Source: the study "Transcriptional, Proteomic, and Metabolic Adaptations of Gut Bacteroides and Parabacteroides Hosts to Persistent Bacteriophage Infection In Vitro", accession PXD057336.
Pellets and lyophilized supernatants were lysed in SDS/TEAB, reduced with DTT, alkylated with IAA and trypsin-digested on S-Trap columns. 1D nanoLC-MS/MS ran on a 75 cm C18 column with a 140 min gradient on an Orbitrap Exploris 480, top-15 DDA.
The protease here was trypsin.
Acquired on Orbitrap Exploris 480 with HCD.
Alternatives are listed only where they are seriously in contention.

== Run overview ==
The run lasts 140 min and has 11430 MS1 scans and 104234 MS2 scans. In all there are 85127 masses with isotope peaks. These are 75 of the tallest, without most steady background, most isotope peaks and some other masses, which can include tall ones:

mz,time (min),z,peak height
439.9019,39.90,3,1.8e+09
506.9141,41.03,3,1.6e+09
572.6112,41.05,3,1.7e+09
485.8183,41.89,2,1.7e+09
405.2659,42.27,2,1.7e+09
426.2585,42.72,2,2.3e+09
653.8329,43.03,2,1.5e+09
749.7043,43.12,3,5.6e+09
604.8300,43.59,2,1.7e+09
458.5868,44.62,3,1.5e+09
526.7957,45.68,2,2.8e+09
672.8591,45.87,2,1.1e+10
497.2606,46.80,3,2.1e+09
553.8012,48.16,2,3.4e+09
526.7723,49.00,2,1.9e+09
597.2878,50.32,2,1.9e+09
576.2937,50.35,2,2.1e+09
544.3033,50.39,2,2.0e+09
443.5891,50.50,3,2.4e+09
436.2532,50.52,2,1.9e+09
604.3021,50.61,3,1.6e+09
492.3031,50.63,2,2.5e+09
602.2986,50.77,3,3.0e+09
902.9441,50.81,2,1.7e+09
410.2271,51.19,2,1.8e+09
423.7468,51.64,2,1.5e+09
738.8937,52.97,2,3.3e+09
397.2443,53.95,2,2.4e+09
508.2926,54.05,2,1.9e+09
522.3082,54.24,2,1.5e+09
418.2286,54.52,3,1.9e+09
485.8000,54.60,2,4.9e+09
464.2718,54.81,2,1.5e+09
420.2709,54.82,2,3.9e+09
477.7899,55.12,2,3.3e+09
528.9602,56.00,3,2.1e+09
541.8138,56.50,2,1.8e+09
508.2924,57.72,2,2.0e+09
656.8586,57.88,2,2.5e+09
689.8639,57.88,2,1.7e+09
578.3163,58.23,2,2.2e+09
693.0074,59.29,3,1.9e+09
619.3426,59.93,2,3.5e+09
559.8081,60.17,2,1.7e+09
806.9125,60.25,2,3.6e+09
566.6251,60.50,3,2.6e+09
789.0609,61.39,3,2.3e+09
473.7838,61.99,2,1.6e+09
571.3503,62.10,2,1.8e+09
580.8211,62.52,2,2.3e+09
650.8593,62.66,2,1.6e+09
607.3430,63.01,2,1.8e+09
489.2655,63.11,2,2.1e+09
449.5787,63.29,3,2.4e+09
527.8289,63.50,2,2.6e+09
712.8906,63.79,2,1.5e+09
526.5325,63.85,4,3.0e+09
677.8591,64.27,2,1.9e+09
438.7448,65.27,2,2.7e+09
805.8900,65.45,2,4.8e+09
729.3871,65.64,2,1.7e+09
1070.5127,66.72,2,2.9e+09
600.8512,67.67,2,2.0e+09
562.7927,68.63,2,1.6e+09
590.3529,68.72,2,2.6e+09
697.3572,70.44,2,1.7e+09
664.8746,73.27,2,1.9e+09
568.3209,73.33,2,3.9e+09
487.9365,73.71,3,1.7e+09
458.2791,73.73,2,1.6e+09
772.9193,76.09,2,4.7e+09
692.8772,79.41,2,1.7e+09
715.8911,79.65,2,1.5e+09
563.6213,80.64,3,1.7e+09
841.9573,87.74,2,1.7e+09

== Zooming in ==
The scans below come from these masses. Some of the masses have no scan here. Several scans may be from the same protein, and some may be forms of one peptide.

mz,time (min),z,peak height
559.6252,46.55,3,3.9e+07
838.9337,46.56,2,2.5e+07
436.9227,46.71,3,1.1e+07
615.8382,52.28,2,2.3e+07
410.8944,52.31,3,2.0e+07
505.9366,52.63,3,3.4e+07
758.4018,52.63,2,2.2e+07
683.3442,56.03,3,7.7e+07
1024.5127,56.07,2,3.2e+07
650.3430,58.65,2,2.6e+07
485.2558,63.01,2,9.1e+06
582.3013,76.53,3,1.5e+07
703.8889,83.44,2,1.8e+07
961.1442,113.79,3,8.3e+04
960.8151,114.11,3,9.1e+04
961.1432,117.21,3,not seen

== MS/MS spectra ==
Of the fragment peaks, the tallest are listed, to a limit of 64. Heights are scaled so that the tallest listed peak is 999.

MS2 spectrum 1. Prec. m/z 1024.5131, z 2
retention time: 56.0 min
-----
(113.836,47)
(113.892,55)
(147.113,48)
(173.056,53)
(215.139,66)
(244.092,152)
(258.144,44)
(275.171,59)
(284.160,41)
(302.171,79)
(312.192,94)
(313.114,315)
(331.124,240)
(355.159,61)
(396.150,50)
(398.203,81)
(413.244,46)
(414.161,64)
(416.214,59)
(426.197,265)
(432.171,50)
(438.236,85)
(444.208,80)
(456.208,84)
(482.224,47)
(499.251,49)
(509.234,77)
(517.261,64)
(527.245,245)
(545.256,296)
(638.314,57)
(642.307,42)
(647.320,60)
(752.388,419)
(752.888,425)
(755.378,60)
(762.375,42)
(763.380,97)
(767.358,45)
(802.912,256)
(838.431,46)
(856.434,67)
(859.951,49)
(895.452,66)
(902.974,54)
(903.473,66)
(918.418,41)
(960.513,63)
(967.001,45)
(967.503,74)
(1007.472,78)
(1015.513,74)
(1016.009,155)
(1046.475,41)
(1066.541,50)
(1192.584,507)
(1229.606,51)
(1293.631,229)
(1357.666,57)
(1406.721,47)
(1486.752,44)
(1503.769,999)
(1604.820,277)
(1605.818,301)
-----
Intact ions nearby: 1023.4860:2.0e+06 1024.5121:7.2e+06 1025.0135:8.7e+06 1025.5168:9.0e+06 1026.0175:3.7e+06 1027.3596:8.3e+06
Proposed peptide: DGASITPITPAEKEAEYQK [very high, 99%]
Protein: Efflux RND transporter periplasmic adaptor subunit (DWX27_01790, A0A415A4J6, Bacteroides intestinalis)
Peak annotations: 147.113 y1, 173.056 b2, 215.139 int. IT, 244.092 b3, 258.144 y2-NH3, 275.171 y2, 284.160 int. SIT-H2O, 302.171 int. SIT, 312.192 int. ITP, 313.114 b4-H2O, 331.124 b4, 416.214 a5, 426.197 b5-H2O, 438.236 y3, 444.208 b5, 517.261 a6, 527.245 b6-H2O, 545.256 b6, 638.314 y5, 642.307 b7, 647.320 y11^2, 752.388 y13^2, 752.888 y13^2 iso1, 767.358 y6, 802.912 y14^2, 838.431 b9-H2O, 856.434 b9, 895.452 y7, 902.974 y16^2, 903.473 y16^2 iso1, 967.001 y18^2, 967.503 y18^2 iso1, 1007.472 y8-NH3, 1015.513 p-H2O^2, 1016.009 p-H2O^2 iso1, 1192.584 y10, 1293.631 y11, 1406.721 y12, 1486.752 y13-NH3, 1503.769 y13, 1604.820 y14, 1605.818 y14 iso1

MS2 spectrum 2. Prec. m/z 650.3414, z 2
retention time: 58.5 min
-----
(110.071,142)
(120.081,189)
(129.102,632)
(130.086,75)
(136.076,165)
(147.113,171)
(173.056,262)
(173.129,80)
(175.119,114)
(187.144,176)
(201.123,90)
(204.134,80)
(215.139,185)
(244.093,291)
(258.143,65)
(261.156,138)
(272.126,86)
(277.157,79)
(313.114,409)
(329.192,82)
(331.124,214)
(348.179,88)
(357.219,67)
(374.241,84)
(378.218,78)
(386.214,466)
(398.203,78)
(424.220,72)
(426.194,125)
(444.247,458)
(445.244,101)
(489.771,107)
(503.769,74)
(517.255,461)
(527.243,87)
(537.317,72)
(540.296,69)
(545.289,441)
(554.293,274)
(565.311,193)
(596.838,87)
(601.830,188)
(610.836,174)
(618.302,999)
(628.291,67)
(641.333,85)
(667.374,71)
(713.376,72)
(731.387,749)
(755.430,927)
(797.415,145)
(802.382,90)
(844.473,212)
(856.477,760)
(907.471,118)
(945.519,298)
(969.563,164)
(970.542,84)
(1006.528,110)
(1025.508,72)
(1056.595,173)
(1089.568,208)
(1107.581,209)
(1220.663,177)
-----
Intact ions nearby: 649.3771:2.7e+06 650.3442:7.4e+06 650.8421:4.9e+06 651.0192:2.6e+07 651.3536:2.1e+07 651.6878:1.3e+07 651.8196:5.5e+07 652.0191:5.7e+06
Compared with scan 1, the neutral mass is about 748.34 Da lighter. The peaks in common include scan 1's b2, b3, b4 and y1. Moved by the same mass, divided by the ion's charge: that scan's y10 to 444.247 (y4 here), y11 to 545.289 (y5 here), y13 to 755.430 (y7 here), y13^2 to 378.218 (y7^2 here), y14 to 856.477 (y8 here).
Proposed peptide: DGASITPITPAEK [very high, 99%]
Protein: Efflux RND transporter periplasmic adaptor subunit (DWX27_01790, A0A415A4J6, Bacteroides intestinalis)
Peak annotations: 129.102 y1-H2O, 130.086 y1-NH3, 147.113 y1, 173.056 b2, 244.093 b3, 258.143 y2-H2O, 313.114 b4-H2O, 331.124 b4, 378.218 y7^2, 426.194 b5-H2O, 444.247 y4, 527.243 b6-H2O, 545.289 y5, 641.333 p-H2O^2, 755.430 y7, 856.477 y8, 969.563 y9, 1006.528 b11-H2O, 1056.595 y10
Probable co-eluting peptide: LKDAHPGSTVTILTMGPGR (3+, m/z 651.02): 175.119 y1, 329.192 y3, 386.214 y4, 517.255 y5, 565.311 b5, 618.302 y6, 731.387 y7, 844.473 y8, 945.519 y9, 1107.581 b11, 1220.663 b12

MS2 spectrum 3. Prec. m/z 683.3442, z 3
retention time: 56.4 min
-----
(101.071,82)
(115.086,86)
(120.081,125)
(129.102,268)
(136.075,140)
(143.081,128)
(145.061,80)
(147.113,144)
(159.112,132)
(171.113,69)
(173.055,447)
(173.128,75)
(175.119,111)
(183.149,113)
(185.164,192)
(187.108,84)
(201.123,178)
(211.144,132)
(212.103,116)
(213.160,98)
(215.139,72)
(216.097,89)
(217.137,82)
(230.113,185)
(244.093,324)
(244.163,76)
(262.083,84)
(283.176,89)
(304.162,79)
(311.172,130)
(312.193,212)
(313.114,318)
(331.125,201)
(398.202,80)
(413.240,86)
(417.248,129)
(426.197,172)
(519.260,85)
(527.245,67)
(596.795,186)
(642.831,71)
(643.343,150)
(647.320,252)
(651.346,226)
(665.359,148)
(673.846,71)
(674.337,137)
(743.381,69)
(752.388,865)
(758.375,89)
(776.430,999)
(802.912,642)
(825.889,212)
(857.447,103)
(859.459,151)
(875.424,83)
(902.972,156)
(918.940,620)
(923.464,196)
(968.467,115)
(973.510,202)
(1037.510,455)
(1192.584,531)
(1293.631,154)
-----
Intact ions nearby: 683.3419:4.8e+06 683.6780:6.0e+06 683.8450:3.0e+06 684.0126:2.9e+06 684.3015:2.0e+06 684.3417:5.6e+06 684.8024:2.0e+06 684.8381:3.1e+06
Same neutral mass as scan 1, in a different charge state and at about the same time. Shared peaks include that scan's b4, y1, y10, y11, y11^2, y13^2, y14^2 and y16^2.
Proposed peptide: DGASITPITPAEKEAEYQK [high, 90%]
Protein: Efflux RND transporter periplasmic adaptor subunit (DWX27_01790, A0A415A4J6, Bacteroides intestinalis)
Peak annotations: 101.071 immonium Q, 129.102 y1-H2O, 136.075 immonium Y, 145.061 a2, 147.113 y1, 173.055 b2, 173.128 int. SI-CO, 183.149 int. PI-CO, 201.123 int. SI, 211.144 int. PI, 215.139 int. IT, 216.097 a3, 244.093 b3, 312.193 int. ITP, 313.114 b4-H2O, 331.125 b4, 413.240 int. TPIT, 426.197 b5-H2O, 527.245 b6-H2O, 596.795 y10^2, 647.320 y11^2, 743.381 y13-H2O^2, 752.388 y13^2, 802.912 y14^2, 859.459 y15^2, 902.972 y16^2, 1192.584 y10, 1293.631 y11

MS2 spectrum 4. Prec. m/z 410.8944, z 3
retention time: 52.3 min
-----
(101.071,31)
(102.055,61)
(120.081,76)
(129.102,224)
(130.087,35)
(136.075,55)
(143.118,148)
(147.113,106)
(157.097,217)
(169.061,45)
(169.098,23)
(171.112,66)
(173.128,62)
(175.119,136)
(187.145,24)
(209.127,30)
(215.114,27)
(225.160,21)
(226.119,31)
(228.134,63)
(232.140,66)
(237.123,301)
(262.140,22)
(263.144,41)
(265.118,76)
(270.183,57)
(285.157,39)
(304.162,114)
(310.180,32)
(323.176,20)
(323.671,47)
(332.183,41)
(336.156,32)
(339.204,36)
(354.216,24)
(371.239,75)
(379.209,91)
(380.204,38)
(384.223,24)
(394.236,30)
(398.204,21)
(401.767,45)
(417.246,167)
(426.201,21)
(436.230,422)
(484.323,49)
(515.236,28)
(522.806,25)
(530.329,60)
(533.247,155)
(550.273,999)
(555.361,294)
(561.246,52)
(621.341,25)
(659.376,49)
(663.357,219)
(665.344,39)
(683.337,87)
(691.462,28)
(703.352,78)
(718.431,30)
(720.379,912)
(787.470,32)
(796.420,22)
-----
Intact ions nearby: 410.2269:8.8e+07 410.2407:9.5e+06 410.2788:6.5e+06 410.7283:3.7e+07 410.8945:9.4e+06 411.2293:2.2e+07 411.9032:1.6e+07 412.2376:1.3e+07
Proposed peptide: EGGSIKEILER [high, 90%]
Protein: Efflux RND transporter periplasmic adaptor subunit (DWX27_01790, A0A415A4J6, Bacteroides intestinalis)
Peak annotations: 102.055 a1, 169.061 b2-H2O, 175.119 y1, 209.127 y3^2, 304.162 y2, 394.236 y6^2, 417.246 y3, 426.201 b5-H2O, 522.806 y9^2, 530.329 y4, 659.376 y5, 683.337 b7-H2O, 787.470 y6, 796.420 b8-H2O
Probable co-eluting peptide: VGINGFGR (2+, m/z 410.23): 157.097 b2, 232.140 y2, 270.183 b3, 379.209 y3, 384.223 b4, 436.230 y4, 550.273 y5, 663.357 y6, 720.379 y7

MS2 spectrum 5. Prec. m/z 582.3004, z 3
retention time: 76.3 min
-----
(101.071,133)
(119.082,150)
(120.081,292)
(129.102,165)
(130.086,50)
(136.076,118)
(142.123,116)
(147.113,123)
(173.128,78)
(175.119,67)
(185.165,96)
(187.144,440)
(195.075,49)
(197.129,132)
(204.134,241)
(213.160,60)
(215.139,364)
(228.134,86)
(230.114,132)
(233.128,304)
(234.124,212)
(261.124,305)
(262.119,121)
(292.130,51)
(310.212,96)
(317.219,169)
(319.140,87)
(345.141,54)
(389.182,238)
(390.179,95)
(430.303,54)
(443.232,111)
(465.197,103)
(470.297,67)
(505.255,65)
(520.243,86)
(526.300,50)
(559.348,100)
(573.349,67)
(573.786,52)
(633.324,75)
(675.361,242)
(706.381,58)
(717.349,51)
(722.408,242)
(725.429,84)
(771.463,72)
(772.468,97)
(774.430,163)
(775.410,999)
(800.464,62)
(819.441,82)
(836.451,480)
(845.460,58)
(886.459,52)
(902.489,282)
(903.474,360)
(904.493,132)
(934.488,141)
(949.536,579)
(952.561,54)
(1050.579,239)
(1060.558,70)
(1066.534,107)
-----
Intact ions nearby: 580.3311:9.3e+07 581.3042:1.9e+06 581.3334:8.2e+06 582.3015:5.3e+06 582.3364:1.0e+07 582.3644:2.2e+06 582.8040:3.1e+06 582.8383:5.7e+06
Proposed peptide: not identified
A peptide near this m/z would explain some peaks: LTLNYEIIGK (2+, m/z 582.34): 147.113 y1, 204.134 y2, 215.139 b2, 317.219 y3, 430.303 y4, 559.348 y5, 722.408 y6, 836.451 y7, 949.536 y8, 1050.579 y9

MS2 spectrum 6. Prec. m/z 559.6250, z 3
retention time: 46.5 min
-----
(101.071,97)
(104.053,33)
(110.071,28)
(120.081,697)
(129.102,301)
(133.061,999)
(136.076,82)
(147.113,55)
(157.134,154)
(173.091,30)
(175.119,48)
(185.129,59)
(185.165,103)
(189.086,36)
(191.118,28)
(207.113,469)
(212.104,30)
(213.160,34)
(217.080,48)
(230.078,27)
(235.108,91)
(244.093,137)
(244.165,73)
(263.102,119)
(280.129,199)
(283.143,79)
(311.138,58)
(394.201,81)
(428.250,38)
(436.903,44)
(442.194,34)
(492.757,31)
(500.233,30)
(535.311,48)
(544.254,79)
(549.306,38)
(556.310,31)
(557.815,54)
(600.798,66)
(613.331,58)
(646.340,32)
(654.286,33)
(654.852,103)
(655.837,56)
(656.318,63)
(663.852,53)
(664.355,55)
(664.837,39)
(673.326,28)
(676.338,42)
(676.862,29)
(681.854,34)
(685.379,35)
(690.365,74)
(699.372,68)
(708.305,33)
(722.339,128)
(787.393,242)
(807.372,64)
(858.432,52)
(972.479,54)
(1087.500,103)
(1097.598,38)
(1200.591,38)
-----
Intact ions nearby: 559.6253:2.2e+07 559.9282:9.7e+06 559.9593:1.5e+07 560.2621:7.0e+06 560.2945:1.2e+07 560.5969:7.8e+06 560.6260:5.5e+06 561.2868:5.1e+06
Proposed peptide: ALKDQKEGNIQTAFN [very high, 99%]
Protein: Efflux RND transporter periplasmic adaptor subunit (DWX27_01790, A0A415A4J6, Bacteroides intestinalis)
Peak annotations: 101.071 immonium Q, 120.081 immonium F, 133.061 y1, 157.134 a2, 173.091 int. TA, 185.129 b2, 244.093 int. DQ, 263.102 y2-NH3, 280.129 y2, 428.250 b4, 492.757 b9^2, 549.306 b10^2, 556.310 b5, 613.331 b11^2, 654.852 b12-H2O^2, 663.852 b12^2, 664.355 b12^2 iso1, 676.338 y6-NH3, 690.365 b13-H2O^2, 699.372 b13^2, 1097.598 b10

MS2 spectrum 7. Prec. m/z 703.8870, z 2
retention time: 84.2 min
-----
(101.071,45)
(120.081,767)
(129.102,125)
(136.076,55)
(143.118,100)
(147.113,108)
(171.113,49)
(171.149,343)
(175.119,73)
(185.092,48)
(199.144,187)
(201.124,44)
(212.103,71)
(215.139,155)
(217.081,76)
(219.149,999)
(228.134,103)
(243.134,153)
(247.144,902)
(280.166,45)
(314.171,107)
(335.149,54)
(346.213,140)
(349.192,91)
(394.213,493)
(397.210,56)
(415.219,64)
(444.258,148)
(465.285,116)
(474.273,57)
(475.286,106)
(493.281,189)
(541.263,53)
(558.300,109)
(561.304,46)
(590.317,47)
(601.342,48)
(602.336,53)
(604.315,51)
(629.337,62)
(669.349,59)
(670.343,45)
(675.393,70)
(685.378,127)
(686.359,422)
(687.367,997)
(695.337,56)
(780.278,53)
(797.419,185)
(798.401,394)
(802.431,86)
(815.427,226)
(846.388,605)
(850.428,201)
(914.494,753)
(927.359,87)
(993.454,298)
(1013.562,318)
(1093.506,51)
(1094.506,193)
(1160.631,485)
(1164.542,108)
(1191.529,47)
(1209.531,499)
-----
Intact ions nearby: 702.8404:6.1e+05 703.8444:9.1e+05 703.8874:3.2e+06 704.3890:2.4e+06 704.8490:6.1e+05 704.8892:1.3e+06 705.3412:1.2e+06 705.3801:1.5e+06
Proposed peptide: FVFVVQPDNTLK [very high, 99%]
Protein: Efflux RND transporter periplasmic adaptor subunit (DWX27_01790, A0A415A4J6, Bacteroides intestinalis)
Peak annotations: 101.071 immonium Q, 120.081 immonium F, 129.102 y1-H2O, 147.113 y1, 171.149 int. VV-CO, 199.144 int. VV, 215.139 int. TL, 219.149 a2, 228.134 int. VQ, 247.144 b2, 346.213 int. VFV, 394.213 b3, 465.285 a4, 474.273 int. FVVQ, 475.286 y4, 493.281 b4, 541.263 int. PDNTL, 590.317 y5, 670.343 y6-NH3, 687.367 y6, 797.419 y7-H2O, 798.401 y7-NH3, 815.427 y7, 914.494 y8, 1013.562 y9, 1160.631 y10

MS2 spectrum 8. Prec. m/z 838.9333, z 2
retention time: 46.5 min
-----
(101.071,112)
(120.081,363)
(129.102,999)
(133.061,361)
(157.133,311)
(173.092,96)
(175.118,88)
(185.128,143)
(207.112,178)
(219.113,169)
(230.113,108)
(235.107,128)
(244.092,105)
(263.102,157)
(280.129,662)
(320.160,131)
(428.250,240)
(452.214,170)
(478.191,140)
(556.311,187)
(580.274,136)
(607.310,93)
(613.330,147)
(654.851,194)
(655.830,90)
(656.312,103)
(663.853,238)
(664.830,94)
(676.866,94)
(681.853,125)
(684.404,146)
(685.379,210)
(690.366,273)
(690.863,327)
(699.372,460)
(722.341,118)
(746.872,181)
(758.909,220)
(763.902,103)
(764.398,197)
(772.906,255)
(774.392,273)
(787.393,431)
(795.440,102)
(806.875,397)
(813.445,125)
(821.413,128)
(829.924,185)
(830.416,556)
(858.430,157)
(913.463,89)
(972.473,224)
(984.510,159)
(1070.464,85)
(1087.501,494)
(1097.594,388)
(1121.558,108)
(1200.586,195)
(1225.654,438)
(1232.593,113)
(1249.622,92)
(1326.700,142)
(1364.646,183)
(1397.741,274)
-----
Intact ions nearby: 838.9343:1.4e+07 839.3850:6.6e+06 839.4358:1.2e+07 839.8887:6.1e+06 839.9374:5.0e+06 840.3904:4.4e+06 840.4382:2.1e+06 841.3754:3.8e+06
The same neutral mass as scan 6, in a different charge state and at about the same time. The peaks in common include that scan's b4, b5, b10, b11^2, b12^2, b13^2, y1 and y2.
Proposed peptide: ALKDQKEGNIQTAFN [very high, 99%]
Protein: Efflux RND transporter periplasmic adaptor subunit (DWX27_01790, A0A415A4J6, Bacteroides intestinalis)
Peak annotations: 101.071 immonium Q, 120.081 immonium F, 133.061 y1, 157.133 a2, 173.092 int. TA, 185.128 b2, 219.113 int. AF, 230.113 int. QT, 244.092 int. DQ, 263.102 y2-NH3, 280.129 y2, 320.160 int. TAF, 428.250 b4, 452.214 y4, 556.311 b5, 580.274 y5, 613.330 b11^2, 654.851 b12-H2O^2, 663.853 b12^2, 684.404 b6, 690.366 b13-H2O^2, 690.863 b13-NH3^2, 699.372 b13^2, 746.872 y13^2, 763.902 b14-H2O^2, 764.398 b14-NH3^2, 772.906 b14^2, 795.440 b7-H2O, 813.445 b7, 829.924 p-H2O^2, 830.416 p-NH3^2, 984.510 b9, 1097.594 b10, 1121.558 y10, 1225.654 b11, 1232.593 y11-NH3, 1249.622 y11, 1326.700 b12, 1364.646 y12, 1397.741 b13

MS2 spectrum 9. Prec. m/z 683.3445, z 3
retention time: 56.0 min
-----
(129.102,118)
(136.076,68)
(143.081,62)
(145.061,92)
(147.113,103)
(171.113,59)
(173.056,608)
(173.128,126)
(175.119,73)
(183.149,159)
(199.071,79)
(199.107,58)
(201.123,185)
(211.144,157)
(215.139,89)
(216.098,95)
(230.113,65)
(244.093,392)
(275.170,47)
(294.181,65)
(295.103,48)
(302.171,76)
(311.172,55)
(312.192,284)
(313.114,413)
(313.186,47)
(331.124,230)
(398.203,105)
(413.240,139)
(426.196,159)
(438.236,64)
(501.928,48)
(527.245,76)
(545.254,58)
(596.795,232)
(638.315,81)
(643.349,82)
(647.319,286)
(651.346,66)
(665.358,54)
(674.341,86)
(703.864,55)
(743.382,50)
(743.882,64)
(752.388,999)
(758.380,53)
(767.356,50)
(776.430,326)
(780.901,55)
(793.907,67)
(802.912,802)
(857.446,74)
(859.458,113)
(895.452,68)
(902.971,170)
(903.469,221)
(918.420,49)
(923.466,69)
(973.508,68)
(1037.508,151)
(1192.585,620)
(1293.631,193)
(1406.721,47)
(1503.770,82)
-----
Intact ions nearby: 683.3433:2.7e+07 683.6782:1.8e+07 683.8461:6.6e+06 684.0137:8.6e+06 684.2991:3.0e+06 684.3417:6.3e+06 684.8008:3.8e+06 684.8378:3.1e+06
The same neutral mass as scan 1, at another charge and at about the same time. The peaks in common include that scan's y10, y11, y11^2, y12, y13, y13^2, y14^2 and y16^2.
Proposed peptide: DGASITPITPAEKEAEYQK [very high, 99%]
Protein: Efflux RND transporter periplasmic adaptor subunit (DWX27_01790, A0A415A4J6, Bacteroides intestinalis)
Peak annotations: 129.102 y1-H2O, 136.076 immonium Y, 145.061 a2, 147.113 y1, 171.113 int. TP-CO, 173.056 b2, 173.128 int. SI-CO, 183.149 int. PI-CO, 199.107 int. TP, 201.123 int. SI, 211.144 int. PI, 215.139 int. IT, 216.098 a3, 244.093 b3, 275.170 y2, 294.181 int. ITP-H2O, 302.171 int. SIT, 312.192 int. ITP, 313.114 b4-H2O, 331.124 b4, 413.240 int. TPIT, 426.196 b5-H2O, 438.236 y3, 527.245 b6-H2O, 545.254 b6, 596.795 y10^2, 638.315 y5, 647.319 y11^2, 703.864 y12^2, 743.382 y13-H2O^2, 743.882 y13-NH3^2, 752.388 y13^2, 767.356 y6, 793.907 y14-H2O^2, 802.912 y14^2, 859.458 y15^2, 895.452 y7, 902.971 y16^2, 903.469 y16^2 iso1, 1192.585 y10, 1293.631 y11, 1406.721 y12, 1503.770 y13
Probable co-eluting peptide: AASVNM[Oxidation]PYVIER (2+, m/z 683.35): 143.081 b2, 175.119 y1, 230.113 b3, 776.430 y6, 923.466 y7, 1037.508 y8

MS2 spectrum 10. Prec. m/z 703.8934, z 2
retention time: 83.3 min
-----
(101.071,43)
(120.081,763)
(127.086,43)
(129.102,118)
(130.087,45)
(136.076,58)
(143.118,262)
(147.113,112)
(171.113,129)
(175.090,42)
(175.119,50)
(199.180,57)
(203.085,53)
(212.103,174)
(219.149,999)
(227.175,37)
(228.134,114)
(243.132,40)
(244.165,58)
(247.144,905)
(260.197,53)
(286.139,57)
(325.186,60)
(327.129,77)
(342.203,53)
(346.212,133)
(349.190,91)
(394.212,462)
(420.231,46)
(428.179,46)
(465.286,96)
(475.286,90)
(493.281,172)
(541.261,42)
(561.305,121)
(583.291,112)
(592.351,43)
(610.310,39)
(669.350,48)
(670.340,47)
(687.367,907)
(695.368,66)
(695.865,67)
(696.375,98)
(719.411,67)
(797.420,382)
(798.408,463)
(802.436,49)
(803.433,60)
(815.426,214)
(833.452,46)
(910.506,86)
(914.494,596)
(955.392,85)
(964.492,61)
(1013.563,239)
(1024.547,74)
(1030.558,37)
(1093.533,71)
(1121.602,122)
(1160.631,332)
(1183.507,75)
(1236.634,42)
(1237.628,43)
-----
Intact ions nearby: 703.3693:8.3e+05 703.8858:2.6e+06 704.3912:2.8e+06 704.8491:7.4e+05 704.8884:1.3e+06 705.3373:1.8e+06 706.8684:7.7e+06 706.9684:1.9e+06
The same precursor as scan 7. The peaks in common include scan 7's b4, y1, y4, y6, y7, y8, y9 and y10.
Proposed peptide: FVFVVQPDNTLK [high, 90%]
Protein: Efflux RND transporter periplasmic adaptor subunit (DWX27_01790, A0A415A4J6, Bacteroides intestinalis)
Peak annotations: 101.071 immonium Q, 120.081 immonium F, 129.102 y1-H2O, 130.087 y1-NH3, 147.113 y1, 219.149 a2, 228.134 int. VQ, 247.144 b2, 260.197 y2, 325.186 int. VQP, 327.129 int. PDN, 346.212 int. VFV, 394.212 b3, 428.179 int. PDNT, 465.286 a4, 475.286 y4, 493.281 b4, 541.261 int. PDNTL, 592.351 b5, 669.350 y6-H2O, 670.340 y6-NH3, 687.367 y6, 695.368 p-NH3^2, 695.865 p-NH3^2 iso1, 797.420 y7-H2O, 815.426 y7, 914.494 y8, 1013.563 y9, 1160.631 y10
Probable co-eluting peptide: GIDPNITIYC[Carbamidomethyl]LK (2+, m/z 703.87): 171.113 b2, 286.139 b3, 420.231 y3, 583.291 y4, 696.375 y5, 910.506 y7, 1024.547 y8, 1121.602 y9, 1236.634 y10

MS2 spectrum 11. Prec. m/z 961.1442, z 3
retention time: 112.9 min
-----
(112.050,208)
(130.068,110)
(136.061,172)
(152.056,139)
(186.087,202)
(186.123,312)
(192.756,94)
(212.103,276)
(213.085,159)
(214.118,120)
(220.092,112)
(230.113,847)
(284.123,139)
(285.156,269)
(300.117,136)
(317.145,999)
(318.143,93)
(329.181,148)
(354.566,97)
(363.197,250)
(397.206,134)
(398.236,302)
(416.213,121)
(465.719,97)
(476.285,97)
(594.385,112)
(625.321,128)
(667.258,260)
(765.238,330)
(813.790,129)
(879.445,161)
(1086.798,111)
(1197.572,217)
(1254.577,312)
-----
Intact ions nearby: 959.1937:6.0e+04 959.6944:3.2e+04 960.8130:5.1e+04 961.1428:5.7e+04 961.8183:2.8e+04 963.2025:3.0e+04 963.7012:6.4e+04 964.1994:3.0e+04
Proposed peptide: ANVIITGGAEAAVSESGVGGFNSMNALSTR as its M+1 isotope [high, 90%]
Protein: 3-oxoacyl-[acyl-carrier-protein] synthase 2 (fabF, A0A174VSG7, Parabacteroides distasonis)
Peak annotations: 186.087 b2, 214.118 int. GVG, 285.156 b3, 329.181 int. ITGG, 363.197 y3, 398.236 b4, 476.285 y4, 879.445 y8, 1197.572 y11, 1254.577 y12

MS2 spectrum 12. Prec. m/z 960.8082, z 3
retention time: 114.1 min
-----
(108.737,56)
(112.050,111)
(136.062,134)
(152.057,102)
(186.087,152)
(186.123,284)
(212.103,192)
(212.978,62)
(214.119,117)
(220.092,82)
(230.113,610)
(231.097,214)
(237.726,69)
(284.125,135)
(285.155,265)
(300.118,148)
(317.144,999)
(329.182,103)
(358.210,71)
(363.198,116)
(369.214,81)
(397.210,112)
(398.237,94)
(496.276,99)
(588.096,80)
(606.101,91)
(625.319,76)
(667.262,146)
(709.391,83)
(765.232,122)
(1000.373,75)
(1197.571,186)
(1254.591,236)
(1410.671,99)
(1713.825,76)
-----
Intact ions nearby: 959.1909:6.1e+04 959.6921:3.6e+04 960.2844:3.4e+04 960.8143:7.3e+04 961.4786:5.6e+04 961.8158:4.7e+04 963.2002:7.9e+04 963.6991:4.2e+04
Proposed peptide: ANVIITGGAEAAVSESGVGGFNSMNALSTR [low, 60%] or something else [low, 40%]
Protein: 3-oxoacyl-[acyl-carrier-protein] synthase 2 (fabF, A0A174VSG7, Parabacteroides distasonis), if the peptide is right
Peak annotations: 186.087 b2, 214.119 int. GVG, 285.155 b3, 329.182 int. ITGG, 363.198 y3, 398.237 b4, 709.391 b8-NH3, 1197.571 y11, 1254.591 y12, 1410.671 y14

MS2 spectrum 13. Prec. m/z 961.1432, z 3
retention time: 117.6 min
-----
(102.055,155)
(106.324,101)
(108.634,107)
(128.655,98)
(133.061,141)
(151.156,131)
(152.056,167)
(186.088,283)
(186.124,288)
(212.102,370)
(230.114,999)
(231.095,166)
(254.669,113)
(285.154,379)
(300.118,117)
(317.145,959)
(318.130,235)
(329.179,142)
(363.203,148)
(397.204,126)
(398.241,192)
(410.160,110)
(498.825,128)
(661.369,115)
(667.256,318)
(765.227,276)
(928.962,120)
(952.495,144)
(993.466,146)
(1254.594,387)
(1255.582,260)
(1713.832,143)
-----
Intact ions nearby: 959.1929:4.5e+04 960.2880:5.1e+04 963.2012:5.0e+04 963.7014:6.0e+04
Proposed peptide: ANVIITGGAEAAVSESGVGGFNSMNALSTR as its M+1 isotope [low, 60%] or something else [low, 40%]
Protein: 3-oxoacyl-[acyl-carrier-protein] synthase 2 (fabF, A0A174VSG7, Parabacteroides distasonis), if the peptide is right
Peak annotations: 102.055 immonium E, 186.088 b2, 285.154 b3, 363.203 y3, 398.241 b4, 661.369 y6, 993.466 y9, 1254.594 y12

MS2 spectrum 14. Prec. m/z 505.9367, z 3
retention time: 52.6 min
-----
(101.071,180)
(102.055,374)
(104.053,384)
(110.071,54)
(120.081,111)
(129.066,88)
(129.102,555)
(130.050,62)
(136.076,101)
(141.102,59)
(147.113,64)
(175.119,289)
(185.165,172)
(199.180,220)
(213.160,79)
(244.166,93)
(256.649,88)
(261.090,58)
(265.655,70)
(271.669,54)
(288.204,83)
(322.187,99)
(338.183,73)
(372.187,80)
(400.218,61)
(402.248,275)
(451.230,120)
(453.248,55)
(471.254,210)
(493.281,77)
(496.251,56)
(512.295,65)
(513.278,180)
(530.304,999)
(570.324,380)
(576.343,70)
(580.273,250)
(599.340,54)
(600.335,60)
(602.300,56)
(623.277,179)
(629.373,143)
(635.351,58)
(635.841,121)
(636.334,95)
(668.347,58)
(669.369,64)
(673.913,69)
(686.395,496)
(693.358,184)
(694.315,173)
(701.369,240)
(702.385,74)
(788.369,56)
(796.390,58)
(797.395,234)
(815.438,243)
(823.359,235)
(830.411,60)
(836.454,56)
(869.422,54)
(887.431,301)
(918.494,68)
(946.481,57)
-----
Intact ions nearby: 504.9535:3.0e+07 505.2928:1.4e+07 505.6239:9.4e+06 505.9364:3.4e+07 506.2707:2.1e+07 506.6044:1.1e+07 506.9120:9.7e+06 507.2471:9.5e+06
Proposed peptide: AGDKVVMEGVQNLR [very high, 99%]
Protein: Efflux RND transporter periplasmic adaptor subunit (DWX27_01790, A0A415A4J6, Bacteroides intestinalis)
Peak annotations: 101.071 a2, 102.055 immonium E, 104.053 immonium M, 129.066 b2, 175.119 y1, 261.090 int. ME, 265.655 y4^2, 288.204 y2, 372.187 b4, 400.218 int. GDKV, 402.248 y3, 453.248 b5-H2O, 471.254 b5, 512.295 y4-H2O, 513.278 y4-NH3, 530.304 y4, 570.324 b6, 629.373 y5, 669.369 y6-NH3, 686.395 y6, 701.369 b7, 815.438 y7, 830.411 b8, 869.422 b9-H2O, 887.431 b9, 946.481 y8
Probable co-eluting peptide: TRYSDAELEEFR (3+, m/z 505.91): 322.187 y2, 451.230 y3, 580.273 y4, 623.277 b5, 693.358 y5, 694.315 b6, 823.359 b7

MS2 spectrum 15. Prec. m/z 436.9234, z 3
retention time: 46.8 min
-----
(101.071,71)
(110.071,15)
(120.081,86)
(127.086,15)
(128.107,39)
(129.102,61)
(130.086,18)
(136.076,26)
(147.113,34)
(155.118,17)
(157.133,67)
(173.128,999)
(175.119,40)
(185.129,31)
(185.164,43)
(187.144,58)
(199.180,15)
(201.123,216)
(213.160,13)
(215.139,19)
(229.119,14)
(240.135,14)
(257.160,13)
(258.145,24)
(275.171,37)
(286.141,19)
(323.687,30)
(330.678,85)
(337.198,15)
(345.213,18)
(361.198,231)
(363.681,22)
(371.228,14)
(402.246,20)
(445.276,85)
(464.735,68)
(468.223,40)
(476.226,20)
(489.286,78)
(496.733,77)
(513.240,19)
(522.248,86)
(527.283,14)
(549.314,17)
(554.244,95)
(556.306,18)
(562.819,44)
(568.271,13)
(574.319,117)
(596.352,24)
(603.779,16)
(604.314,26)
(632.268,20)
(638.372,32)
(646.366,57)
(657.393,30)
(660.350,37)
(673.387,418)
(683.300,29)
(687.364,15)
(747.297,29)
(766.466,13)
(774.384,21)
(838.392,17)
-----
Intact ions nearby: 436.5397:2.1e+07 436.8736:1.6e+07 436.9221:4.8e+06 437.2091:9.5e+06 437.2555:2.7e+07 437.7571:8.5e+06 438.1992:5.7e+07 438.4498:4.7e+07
Proposed peptide: ALFPNKHNVLR [high, 90%]
Protein: Efflux RND transporter periplasmic adaptor subunit (DWX27_01790, A0A415A4J6, Bacteroides intestinalis)
Peak annotations: 110.071 immonium H, 120.081 immonium F, 157.133 a2, 175.119 y1, 185.129 b2, 489.286 y8^2, 562.819 y9^2, 638.372 y5, 766.466 y6

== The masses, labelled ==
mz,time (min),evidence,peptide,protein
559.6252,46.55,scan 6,ALKDQKEGNIQTAFN,Efflux RND transporter periplasmic adaptor subunit (A0A415A4J6)
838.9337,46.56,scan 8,ALKDQKEGNIQTAFN,Efflux RND transporter periplasmic adaptor subunit (A0A415A4J6)
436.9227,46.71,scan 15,ALFPNKHNVLR,Efflux RND transporter periplasmic adaptor subunit (A0A415A4J6)
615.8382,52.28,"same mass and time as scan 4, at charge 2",EGGSIKEILER,Efflux RND transporter periplasmic adaptor subunit (A0A415A4J6)
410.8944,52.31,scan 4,EGGSIKEILER,Efflux RND transporter periplasmic adaptor subunit (A0A415A4J6)
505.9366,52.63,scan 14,AGDKVVMEGVQNLR,Efflux RND transporter periplasmic adaptor subunit (A0A415A4J6)
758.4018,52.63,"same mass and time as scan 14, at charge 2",AGDKVVMEGVQNLR,Efflux RND transporter periplasmic adaptor subunit (A0A415A4J6)
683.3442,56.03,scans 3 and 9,DGASITPITPAEKEAEYQK,Efflux RND transporter periplasmic adaptor subunit (A0A415A4J6)
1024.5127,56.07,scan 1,DGASITPITPAEKEAEYQK,Efflux RND transporter periplasmic adaptor subunit (A0A415A4J6)
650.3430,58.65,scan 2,DGASITPITPAEK,Efflux RND transporter periplasmic adaptor subunit (A0A415A4J6)
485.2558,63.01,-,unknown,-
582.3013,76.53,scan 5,unknown,-
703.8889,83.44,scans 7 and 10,FVFVVQPDNTLK,Efflux RND transporter periplasmic adaptor subunit (A0A415A4J6)
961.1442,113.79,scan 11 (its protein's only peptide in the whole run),ANVIITGGAEAAVSESGVGGFNSMNALSTR as its M+1 isotope,fabF (rests on one peptide)
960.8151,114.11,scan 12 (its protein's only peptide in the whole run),ANVIITGGAEAAVSESGVGGFNSMNALSTR (uncertain),"fabF, if the peptide is right (rests on one peptide)"
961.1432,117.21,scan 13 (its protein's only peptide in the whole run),ANVIITGGAEAAVSESGVGGFNSMNALSTR as its M+1 isotope (uncertain),"fabF, if the peptide is right (rests on one peptide)"

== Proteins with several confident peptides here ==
- Scans 1, 2, 3, 4, 6, 7, 8, 9, 10, 14 and 15: 7 peptides of Efflux RND transporter periplasmic adaptor subunit (DWX27_01790, A0A415A4J6, Bacteroides intestinalis). These scans cover residues 219-229, 267-277, 309-320 and 343-390 of its 390 residues.